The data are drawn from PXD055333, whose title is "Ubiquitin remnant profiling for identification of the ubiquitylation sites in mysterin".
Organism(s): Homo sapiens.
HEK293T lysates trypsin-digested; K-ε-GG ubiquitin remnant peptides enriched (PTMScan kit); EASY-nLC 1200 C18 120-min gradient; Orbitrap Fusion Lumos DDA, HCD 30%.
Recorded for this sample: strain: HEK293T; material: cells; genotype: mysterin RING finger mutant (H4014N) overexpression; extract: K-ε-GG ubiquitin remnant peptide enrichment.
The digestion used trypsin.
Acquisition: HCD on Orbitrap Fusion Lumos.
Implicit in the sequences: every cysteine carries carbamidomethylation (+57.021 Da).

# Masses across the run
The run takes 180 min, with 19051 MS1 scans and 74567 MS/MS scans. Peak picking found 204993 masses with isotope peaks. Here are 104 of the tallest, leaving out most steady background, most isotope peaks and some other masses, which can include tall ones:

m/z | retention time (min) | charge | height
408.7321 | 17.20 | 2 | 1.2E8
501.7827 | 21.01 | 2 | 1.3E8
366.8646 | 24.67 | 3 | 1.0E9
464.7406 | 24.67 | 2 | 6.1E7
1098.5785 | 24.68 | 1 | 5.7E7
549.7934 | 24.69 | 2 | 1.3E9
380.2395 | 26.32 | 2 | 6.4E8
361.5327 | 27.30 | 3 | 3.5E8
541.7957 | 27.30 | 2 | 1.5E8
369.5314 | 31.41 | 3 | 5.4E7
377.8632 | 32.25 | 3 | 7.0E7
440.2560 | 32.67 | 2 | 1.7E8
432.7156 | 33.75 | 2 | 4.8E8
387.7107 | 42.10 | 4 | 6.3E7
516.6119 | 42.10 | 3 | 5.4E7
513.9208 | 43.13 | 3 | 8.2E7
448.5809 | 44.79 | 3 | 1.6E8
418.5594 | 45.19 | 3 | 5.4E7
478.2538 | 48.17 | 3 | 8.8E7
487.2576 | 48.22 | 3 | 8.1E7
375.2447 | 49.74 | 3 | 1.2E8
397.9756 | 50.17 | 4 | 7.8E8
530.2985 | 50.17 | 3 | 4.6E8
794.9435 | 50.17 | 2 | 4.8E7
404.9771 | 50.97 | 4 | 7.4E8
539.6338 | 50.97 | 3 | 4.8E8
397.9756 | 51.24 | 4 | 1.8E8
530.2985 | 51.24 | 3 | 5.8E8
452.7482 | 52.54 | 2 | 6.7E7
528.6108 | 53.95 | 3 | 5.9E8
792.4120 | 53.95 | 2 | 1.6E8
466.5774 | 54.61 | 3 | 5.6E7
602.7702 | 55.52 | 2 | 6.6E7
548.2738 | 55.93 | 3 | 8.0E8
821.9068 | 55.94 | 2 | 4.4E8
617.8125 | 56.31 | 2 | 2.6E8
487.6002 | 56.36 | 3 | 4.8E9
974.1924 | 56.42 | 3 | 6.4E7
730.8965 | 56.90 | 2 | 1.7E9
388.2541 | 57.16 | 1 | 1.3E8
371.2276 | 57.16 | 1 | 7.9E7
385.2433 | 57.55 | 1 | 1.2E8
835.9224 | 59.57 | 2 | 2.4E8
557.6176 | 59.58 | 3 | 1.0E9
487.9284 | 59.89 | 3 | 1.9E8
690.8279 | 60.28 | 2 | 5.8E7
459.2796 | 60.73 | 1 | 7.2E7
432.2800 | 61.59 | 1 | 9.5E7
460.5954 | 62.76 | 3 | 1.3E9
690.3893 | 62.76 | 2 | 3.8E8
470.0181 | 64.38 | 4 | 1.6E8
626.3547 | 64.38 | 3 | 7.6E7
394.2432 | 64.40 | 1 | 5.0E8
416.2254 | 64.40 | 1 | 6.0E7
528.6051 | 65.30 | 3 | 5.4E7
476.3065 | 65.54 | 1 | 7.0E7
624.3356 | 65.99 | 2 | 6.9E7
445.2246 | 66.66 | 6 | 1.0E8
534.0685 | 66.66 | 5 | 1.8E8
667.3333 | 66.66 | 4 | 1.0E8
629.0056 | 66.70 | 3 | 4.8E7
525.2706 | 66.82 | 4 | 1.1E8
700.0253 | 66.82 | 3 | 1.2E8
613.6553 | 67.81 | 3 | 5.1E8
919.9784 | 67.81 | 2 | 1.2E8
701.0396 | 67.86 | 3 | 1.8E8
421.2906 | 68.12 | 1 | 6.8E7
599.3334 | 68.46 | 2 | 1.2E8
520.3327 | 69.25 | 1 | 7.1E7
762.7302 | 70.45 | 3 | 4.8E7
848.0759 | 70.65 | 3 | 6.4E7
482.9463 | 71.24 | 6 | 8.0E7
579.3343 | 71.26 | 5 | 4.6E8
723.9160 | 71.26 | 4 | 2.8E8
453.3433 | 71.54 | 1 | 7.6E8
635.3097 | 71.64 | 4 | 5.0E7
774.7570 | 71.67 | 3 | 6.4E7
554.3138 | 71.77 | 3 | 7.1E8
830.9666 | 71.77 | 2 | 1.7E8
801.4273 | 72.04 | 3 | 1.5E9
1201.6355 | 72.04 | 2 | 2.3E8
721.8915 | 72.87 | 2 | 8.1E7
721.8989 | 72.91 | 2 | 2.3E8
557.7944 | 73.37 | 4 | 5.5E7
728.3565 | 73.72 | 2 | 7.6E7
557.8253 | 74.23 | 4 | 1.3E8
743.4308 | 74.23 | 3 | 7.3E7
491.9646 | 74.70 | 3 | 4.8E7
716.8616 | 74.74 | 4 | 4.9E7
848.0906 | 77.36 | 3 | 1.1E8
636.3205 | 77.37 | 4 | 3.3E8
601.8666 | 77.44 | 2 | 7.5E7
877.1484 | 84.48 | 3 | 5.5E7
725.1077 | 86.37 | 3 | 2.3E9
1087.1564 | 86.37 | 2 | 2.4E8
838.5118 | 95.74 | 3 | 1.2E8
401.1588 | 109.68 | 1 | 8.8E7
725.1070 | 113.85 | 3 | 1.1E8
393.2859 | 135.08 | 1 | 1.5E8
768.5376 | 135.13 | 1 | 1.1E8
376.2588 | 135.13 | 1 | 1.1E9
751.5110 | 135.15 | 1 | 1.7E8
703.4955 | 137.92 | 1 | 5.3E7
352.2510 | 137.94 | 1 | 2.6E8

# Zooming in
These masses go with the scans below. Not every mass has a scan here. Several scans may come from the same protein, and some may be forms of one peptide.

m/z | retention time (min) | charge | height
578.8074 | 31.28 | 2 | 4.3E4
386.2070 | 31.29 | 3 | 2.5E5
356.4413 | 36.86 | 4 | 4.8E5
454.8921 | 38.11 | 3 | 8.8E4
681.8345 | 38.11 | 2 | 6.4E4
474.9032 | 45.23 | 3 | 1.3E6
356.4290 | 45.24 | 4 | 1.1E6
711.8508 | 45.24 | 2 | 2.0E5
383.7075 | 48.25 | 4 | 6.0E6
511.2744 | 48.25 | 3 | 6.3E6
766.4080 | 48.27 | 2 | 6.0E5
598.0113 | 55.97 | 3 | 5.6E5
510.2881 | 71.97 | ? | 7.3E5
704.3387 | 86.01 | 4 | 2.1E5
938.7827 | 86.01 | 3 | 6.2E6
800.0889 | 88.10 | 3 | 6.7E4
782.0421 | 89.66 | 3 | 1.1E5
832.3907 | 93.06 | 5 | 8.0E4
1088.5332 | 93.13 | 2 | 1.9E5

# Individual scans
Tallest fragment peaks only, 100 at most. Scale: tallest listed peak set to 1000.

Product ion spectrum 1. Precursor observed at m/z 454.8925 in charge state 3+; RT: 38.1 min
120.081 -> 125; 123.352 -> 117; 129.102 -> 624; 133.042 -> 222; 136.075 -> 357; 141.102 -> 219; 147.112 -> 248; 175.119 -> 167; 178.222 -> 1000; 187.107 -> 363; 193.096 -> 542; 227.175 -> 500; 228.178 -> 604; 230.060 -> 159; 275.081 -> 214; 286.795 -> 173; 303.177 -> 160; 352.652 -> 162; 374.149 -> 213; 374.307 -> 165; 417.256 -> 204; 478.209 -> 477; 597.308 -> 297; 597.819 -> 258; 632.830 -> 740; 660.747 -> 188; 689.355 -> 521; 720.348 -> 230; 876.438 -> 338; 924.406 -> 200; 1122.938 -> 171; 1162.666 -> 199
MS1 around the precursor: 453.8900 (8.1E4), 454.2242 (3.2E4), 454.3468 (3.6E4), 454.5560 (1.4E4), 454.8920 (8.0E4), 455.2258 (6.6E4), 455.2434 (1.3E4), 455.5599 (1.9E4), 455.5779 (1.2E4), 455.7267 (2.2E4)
Top hit: CNVIGVK[+114.0429]NCGK
Match probability: 99%
Source protein: Mitochondrial Rho GTPase 1 (RHOT1, Q8IXI2)
Ions assigned: y1-H2O 129.102, a1 133.042, y1 147.112, y2-NH3 187.107, b2 275.081, b3 374.149, y4 478.209, y5 720.348, y7 876.438

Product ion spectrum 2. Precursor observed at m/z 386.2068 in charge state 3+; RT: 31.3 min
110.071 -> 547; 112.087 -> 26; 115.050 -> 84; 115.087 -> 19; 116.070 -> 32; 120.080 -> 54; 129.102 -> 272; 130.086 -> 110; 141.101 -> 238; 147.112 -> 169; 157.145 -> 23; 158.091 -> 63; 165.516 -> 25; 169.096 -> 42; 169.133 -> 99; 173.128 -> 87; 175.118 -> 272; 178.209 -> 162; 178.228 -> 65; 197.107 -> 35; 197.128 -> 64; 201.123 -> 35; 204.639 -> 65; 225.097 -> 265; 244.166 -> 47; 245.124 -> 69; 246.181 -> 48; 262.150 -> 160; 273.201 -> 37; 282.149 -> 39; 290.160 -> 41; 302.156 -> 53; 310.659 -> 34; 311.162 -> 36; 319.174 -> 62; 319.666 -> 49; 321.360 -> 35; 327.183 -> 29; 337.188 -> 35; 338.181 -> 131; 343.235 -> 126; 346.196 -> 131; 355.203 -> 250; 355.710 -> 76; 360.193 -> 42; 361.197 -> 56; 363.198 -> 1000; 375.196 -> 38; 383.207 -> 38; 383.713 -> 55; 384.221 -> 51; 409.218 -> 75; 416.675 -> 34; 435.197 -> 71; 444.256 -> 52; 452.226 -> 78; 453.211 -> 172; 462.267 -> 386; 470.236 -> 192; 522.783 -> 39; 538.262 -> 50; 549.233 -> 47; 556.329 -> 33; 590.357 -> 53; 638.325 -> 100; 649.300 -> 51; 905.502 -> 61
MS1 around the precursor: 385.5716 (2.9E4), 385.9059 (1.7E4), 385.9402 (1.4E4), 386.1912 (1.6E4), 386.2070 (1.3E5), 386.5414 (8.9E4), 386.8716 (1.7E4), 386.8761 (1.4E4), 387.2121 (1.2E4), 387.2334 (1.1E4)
Top hit: HSIDK[+114.0429]VTSR
Match probability: 98%
Source protein: Mitochondrial Rho GTPase 1 (RHOT1, Q8IXI2)
Ions assigned: imm. H 110.071, imm. R-NH3 112.087, y1-NH3 158.091, internal SI-CO 173.128, y1 175.118, internal SI 201.123, b2 225.097, y2-NH3 245.124, y2 262.150, b3 338.181, y3 363.198, b4-H2O 435.197, y4-H2O 444.256, b4 453.211, y4 462.267

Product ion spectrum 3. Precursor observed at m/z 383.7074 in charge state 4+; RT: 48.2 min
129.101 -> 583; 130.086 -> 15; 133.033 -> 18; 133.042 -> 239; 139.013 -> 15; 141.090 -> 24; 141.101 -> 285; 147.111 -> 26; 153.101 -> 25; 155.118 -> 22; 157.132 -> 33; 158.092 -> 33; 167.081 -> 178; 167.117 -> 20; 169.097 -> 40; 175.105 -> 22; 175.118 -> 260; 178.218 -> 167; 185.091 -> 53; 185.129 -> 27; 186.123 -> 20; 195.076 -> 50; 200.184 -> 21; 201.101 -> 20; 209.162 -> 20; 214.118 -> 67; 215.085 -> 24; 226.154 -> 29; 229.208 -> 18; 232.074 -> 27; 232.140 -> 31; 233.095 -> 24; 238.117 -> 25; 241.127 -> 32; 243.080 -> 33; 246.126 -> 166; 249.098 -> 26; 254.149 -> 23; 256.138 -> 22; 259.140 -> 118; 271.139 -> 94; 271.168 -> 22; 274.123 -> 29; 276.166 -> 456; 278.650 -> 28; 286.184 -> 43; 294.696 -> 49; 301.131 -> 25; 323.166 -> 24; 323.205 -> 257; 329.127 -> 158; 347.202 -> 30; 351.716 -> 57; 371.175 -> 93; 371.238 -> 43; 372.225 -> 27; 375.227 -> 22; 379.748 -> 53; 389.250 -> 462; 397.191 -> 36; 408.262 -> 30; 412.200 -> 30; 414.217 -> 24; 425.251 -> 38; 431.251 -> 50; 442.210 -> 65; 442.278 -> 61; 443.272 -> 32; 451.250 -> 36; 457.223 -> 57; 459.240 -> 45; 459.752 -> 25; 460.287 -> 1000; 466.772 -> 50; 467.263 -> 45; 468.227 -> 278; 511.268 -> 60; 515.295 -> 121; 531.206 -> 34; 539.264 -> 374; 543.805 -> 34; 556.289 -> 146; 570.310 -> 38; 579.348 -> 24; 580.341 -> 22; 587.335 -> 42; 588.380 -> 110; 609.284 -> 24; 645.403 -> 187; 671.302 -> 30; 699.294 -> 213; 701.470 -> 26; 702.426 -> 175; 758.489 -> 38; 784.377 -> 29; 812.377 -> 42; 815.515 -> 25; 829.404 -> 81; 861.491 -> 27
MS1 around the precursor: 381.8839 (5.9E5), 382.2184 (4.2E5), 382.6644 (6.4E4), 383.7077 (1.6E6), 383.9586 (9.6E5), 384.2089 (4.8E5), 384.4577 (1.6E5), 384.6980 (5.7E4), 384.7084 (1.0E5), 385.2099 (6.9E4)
Top hit: EMKPACIK[+114.0429]ALTR
Match probability: 95%
Source protein: Mitochondrial Rho GTPase 1 (RHOT1, Q8IXI2)
Ions assigned: imm. C(cam) 133.042, internal PA-CO 141.101, internal AL-CO 157.132, y1-NH3 158.092, internal PA 169.097, y1 175.118, internal AL 185.129, y3-H2O(2+) 186.123, internal KP 226.154, internal AC 232.074, a2 233.095, b2-H2O 243.080, internal CI-CO 246.126, y2-NH3 259.140, internal CI 274.123, y2 276.166, internal PAC 329.127, y5(2+) 351.716, b3-H2O 371.175, y3-H2O 371.238, y3-NH3 372.225, y3 389.250, y6(2+) 408.262, internal PACI 442.210, y4-H2O 442.278, internal KPAC 457.223, y4 460.287, b4-H2O 468.227, b5-H2O 539.264, b6-H2O 699.294, y5 702.426, b7-H2O 812.377, y6 815.515

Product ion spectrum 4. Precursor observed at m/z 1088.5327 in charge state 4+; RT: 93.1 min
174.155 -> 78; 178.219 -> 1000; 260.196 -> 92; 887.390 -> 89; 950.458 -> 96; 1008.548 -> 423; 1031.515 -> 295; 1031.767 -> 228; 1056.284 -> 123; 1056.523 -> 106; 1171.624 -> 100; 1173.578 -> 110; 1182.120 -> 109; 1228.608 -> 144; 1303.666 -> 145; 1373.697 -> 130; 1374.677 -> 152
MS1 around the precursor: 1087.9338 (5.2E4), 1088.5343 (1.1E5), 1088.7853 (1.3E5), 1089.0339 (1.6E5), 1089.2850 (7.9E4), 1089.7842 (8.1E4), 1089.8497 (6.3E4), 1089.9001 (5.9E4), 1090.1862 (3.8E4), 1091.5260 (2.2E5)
Top hit: MPPPQAFTCNTADAPSKDIFVK[+114.0429]LTTMAMYPHVTQADLK with an M+1 precursor
Match probability: 45%
Could also be: MPPPQAFTCNTADAPSK[+114.0429]DIFVKLTTMAMYPHVTQADLK with an M+1 precursor - 15%; something unlisted - 40%
The doubt is over which residue is modified.
Source protein: Mitochondrial Rho GTPase 1 (RHOT1, Q8IXI2), if the peptide is right
Ions assigned (first sequence): y2 260.196, y9 1008.548, y17(2+) 1031.515, y10 1171.624, y12 1373.697, y36(3+) 1374.677

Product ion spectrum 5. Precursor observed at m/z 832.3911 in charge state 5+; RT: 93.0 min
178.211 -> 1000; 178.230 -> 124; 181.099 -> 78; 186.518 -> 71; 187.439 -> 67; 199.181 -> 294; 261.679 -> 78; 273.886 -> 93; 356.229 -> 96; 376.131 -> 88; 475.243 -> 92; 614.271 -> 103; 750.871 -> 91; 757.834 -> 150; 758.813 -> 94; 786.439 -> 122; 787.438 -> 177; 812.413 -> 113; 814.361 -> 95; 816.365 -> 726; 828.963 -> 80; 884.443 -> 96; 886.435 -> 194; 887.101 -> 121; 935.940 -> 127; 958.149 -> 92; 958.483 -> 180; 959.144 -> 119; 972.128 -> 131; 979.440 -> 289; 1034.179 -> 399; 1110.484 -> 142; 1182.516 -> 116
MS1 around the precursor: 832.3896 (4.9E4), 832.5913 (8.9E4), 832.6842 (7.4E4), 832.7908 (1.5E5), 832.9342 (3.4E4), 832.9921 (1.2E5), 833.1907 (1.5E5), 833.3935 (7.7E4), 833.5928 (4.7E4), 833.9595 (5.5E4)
Top hit: MPPPQAFTCNTADAPSK[+114.0429]DIFVKLTTMAMYPEDHYR
Match probability: 30%
Could also be: MPPPQAFTCNTADAPSKDIFVK[+114.0429]LTTMAMYPEDHYR - 30%; something unlisted - 40%
The doubt is over which residue is modified.
Source protein: a variant or close relative of Mitochondrial Rho GTPase 1 (RHOT1, Q8IXI2), if the peptide is right
Ions assigned (first sequence): internal TCN 376.131, y3 475.243, y12(2+) 757.834, y13(2+) 814.361, y6 816.365, y7 979.440, y8 1110.484

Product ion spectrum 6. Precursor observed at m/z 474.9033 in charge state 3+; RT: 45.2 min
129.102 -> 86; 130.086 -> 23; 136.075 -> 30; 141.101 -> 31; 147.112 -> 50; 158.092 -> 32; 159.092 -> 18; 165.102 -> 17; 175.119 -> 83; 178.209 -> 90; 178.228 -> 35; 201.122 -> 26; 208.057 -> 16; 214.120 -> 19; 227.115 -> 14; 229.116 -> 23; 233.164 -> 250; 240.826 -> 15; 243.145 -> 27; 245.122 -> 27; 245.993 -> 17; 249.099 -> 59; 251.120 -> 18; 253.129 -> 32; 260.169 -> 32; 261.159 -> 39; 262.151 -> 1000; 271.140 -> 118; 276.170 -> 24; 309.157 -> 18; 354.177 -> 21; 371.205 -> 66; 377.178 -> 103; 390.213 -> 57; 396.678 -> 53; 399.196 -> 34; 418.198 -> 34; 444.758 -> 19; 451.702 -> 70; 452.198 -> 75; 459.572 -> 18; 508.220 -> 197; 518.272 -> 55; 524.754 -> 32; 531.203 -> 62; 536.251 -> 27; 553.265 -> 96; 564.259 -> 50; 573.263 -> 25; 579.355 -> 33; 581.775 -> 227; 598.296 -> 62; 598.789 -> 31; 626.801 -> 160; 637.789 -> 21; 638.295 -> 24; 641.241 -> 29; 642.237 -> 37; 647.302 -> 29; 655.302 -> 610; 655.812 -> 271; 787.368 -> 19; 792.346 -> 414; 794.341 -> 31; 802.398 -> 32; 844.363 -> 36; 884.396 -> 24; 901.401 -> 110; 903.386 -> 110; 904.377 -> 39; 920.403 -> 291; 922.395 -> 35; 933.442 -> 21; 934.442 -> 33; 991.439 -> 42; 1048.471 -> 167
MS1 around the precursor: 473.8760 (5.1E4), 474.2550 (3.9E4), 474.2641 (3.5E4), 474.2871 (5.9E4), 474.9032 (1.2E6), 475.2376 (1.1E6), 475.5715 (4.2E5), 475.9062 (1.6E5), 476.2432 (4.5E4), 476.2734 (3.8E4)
Top hit: IFK[+114.0429]QHFMDSR
Match probability: 99%
Source protein: Mitochondrial Rho GTPase 1 (RHOT1, Q8IXI2)
Ions assigned: y1-NH3 158.092, y1 175.119, a2 233.164, y2-NH3 245.122, b2 261.159, y2 262.151, internal K[+114.0429]Q 371.205, y3 377.178, internal FK[+114.0429] 390.213, y6(2+) 396.678, y7-H2O(2+) 451.702, y4 508.220, internal FK[+114.0429]Q 518.272, internal HFMD 531.203, y8-NH3(2+) 573.263, y8(2+) 581.775, y6 792.346, y7 920.403

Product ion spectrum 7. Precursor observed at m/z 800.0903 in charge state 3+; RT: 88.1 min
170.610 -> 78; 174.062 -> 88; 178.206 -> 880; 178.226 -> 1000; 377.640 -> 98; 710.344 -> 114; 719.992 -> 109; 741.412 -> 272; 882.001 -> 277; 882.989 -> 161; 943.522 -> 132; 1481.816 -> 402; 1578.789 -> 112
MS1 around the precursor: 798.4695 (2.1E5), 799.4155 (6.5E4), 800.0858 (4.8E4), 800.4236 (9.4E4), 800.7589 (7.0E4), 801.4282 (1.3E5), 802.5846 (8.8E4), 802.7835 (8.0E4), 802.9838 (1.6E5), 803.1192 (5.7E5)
Top hit: ICFNTPLAPQALEDVK[+114.0429]NVVR
Match probability: 60%
Could also be: something unlisted - 40%
Source protein: Mitochondrial Rho GTPase 1 (RHOT1, Q8IXI2), if the peptide is right
Ions assigned: y12(2+) 741.412, y15(2+) 882.001, y7 943.522, y12 1481.816

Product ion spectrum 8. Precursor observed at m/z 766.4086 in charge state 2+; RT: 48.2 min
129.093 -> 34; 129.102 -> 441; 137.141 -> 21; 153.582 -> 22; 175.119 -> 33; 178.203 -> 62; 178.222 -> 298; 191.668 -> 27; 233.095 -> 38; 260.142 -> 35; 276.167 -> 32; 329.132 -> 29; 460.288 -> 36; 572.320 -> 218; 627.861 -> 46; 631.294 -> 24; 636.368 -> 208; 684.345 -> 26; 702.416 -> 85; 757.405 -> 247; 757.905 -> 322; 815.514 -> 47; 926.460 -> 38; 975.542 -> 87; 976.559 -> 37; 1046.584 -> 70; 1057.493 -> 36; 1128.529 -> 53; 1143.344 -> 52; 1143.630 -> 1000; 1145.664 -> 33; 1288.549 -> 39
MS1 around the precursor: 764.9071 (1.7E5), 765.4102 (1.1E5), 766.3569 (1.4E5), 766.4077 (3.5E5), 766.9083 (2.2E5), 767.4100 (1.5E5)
The same neutral mass as scan 3, at another charge and at about the same time. Shared peaks include that scan's y1, y2, y4 and y6.
Top hit: EMKPACIK[+114.0429]ALTR
Match probability: 99%
Source protein: Mitochondrial Rho GTPase 1 (RHOT1, Q8IXI2)
Ions assigned: y1 175.119, a2 233.095, internal MK 260.142, y2 276.167, y4 460.288, y9(2+) 572.320, y10(2+) 636.368, p-H2O(2+) 757.405, p-H2O(2+)+i 757.905, y6 815.514, y7 975.542, y8 1046.584, y9 1143.630

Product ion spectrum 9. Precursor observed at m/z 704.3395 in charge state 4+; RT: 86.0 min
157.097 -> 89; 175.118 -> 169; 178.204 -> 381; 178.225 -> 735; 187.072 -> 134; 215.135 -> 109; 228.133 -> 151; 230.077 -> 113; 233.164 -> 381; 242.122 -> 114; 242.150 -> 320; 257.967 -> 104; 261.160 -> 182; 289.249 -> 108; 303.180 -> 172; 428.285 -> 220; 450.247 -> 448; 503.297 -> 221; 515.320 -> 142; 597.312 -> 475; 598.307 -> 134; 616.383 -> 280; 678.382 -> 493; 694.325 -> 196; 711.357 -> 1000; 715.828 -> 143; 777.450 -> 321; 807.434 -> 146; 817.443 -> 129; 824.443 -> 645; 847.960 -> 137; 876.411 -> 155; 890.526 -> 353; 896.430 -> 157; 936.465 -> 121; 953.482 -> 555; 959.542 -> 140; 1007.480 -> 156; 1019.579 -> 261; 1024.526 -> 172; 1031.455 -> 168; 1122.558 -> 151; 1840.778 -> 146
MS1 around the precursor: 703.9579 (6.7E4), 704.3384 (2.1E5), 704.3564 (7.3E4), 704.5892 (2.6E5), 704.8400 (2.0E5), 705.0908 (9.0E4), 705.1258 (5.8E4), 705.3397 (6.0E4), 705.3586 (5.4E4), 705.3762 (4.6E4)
Top hit: IFK[+114.0429]ISDQDNDGTLNDAELNFFQR
Match probability: 99%
Source protein: Mitochondrial Rho GTPase 1 (RHOT1, Q8IXI2)
Ions assigned: y1 175.118, internal DA 187.072, internal LN 228.133, internal DN 230.077, a2 233.164, b2 261.160, y2 303.180, y3 450.247, b3 503.297, y4 597.312, b4 616.383, y5-NH3 694.325, y5 711.357, b12-H2O(2+) 715.828, y6 824.443, y7-NH3 936.465, y7 953.482, y8 1024.526

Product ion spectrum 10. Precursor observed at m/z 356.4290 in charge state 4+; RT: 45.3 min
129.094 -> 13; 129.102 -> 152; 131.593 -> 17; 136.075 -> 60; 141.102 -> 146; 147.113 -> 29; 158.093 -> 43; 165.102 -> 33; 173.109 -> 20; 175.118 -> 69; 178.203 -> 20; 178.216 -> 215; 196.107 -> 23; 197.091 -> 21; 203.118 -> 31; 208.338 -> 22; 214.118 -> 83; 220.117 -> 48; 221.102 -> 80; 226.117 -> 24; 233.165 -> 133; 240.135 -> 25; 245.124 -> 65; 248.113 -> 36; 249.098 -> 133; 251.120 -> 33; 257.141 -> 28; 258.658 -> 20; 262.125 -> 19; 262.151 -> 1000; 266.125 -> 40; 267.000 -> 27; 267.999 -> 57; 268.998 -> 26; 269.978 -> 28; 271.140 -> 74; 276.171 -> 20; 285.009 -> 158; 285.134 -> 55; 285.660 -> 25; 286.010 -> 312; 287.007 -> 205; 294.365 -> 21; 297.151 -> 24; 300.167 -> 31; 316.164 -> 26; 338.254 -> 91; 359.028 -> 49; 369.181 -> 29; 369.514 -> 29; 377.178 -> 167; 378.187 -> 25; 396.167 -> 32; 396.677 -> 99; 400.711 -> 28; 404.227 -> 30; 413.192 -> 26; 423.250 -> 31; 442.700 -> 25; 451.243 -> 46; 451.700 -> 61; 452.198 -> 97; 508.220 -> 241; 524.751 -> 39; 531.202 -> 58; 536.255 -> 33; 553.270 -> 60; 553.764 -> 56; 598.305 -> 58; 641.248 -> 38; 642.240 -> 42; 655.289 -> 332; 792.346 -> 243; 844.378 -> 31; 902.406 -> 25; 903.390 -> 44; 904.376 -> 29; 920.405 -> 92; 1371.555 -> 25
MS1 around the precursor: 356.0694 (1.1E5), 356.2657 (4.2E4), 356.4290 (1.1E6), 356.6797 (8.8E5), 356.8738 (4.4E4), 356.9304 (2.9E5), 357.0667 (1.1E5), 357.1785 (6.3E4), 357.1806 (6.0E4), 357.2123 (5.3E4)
Same neutral mass as scan 6, at another charge and at about the same time. Shared peaks include scan 6's y1, y2, y3, y4, y6, y6(2+) and y7.
Top hit: IFK[+114.0429]QHFMDSR
Match probability: 99%
Source protein: Mitochondrial Rho GTPase 1 (RHOT1, Q8IXI2)
Ions assigned: y1-NH3 158.093, y1 175.118, a2 233.165, y2-NH3 245.124, internal HF-CO 257.141, y2 262.151, internal QH 266.125, internal HF 285.134, y3 377.178, y6(2+) 396.677, internal QHF 413.192, y7-H2O(2+) 451.700, y4 508.220, internal HFMD 531.202, y5 655.289, y6 792.346, y7 920.405

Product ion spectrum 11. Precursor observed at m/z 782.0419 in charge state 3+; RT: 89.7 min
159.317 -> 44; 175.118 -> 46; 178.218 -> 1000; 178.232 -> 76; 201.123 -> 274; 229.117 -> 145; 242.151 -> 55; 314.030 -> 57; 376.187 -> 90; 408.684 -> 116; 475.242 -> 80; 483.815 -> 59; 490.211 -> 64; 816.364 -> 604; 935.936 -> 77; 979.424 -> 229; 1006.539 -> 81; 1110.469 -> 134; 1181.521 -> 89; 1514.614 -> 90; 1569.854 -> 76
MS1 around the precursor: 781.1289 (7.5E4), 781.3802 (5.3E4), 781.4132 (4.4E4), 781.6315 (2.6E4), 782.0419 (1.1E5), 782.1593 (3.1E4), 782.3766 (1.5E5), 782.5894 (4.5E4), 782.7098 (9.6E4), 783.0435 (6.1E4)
Top hit: DIFVK[+114.0429]LTTMAMYPEDHYR
Match probability: 99%
Source protein: a variant or close relative of Mitochondrial Rho GTPase 1 (RHOT1, Q8IXI2)
Ions assigned: y1 175.118, a2 201.123, b2 229.117, b3 376.187, y6(2+) 408.684, y3 475.242, y7(2+) 490.211, y6 816.364, y7 979.424, y8 1110.469, y9 1181.521, y12 1514.614

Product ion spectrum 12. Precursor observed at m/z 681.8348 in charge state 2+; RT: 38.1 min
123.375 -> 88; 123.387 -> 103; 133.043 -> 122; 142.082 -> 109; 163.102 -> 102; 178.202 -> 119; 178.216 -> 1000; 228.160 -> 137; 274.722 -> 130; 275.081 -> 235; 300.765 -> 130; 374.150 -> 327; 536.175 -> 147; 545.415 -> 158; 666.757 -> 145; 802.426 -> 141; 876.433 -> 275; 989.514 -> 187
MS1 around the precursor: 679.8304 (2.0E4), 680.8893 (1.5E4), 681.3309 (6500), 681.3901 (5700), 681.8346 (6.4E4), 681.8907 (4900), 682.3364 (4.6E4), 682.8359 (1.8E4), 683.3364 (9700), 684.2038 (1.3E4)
The same neutral mass as scan 1, in a different charge state and at about the same time. Recurring here: that scan's b2, b3 and y7.
Top hit: CNVIGVK[+114.0429]NCGK
Match probability: 75%
Could also be: CNVIGVKNCGK[+114.0429] - 10%
The doubt is over which residue is modified.
Source protein: Mitochondrial Rho GTPase 1 (RHOT1, Q8IXI2)
Ions assigned (first sequence): a1 133.043, b2 275.081, b3 374.150, y7 876.433, y8 989.514

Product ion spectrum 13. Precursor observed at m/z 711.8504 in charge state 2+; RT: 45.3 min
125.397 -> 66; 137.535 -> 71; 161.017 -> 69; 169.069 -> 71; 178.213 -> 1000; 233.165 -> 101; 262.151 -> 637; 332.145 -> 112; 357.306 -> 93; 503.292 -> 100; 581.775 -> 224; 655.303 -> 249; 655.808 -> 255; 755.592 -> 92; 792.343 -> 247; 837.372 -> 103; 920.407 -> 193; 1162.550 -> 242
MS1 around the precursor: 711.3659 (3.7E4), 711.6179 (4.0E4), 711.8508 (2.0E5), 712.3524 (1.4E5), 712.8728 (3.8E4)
Same neutral mass as scan 10, in a different charge state and at about the same time. Recurring here: that scan's y2, y6 and y7.
Top hit: IFK[+114.0429]QHFMDSR
Match probability: 99%
Source protein: Mitochondrial Rho GTPase 1 (RHOT1, Q8IXI2)
Ions assigned: a2 233.165, y2 262.151, b3 503.292, y8(2+) 581.775, y9(2+) 655.303, y9(2+)+i 655.808, y6 792.343, y7 920.407, y8 1162.550

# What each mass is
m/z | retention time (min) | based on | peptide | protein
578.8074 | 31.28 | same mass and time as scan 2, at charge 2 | HSIDK[+114.0429]VTSR | RHOT1
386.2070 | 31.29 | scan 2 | HSIDK[+114.0429]VTSR | RHOT1
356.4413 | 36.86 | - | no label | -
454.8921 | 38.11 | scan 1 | CNVIGVK[+114.0429]NCGK | RHOT1
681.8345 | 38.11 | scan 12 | CNVIGVK[+114.0429]NCGK (site uncertain) | RHOT1
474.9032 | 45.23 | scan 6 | IFK[+114.0429]QHFMDSR | RHOT1
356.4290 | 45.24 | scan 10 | IFK[+114.0429]QHFMDSR | RHOT1
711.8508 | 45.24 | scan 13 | IFK[+114.0429]QHFMDSR | RHOT1
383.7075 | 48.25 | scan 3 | EMKPACIK[+114.0429]ALTR | RHOT1
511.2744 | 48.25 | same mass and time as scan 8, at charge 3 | EMKPACIK[+114.0429]ALTR | RHOT1
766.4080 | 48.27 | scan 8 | EMKPACIK[+114.0429]ALTR | RHOT1
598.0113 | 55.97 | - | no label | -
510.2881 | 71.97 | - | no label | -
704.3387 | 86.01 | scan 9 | IFK[+114.0429]ISDQDNDGTLNDAELNFFQR | RHOT1
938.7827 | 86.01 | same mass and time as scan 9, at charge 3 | IFK[+114.0429]ISDQDNDGTLNDAELNFFQR | RHOT1
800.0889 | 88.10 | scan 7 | ICFNTPLAPQALEDVK[+114.0429]NVVR (uncertain) | RHOT1, if the peptide is right
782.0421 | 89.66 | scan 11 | DIFVK[+114.0429]LTTMAMYPEDHYR | a variant or close relative of RHOT1
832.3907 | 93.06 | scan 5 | MPPPQAFTCNTADAPSK[+114.0429]DIFVKLTTMAMYPEDHYR (only a guess) | a variant or close relative of RHOT1, if the peptide is right
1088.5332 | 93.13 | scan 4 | MPPPQAFTCNTADAPSKDIFVK[+114.0429]LTTMAMYPHVTQADLK with an M+1 precursor (only a guess) | RHOT1, if the peptide is right

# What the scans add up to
- Scans 1, 2, 3, 6, 8, 9, 10, 11, 12 and 13: 6 peptides of Mitochondrial Rho GTPase 1 (RHOT1, Q8IXI2) or of its close relatives. Scans 4, 5 and 7 may belong here too.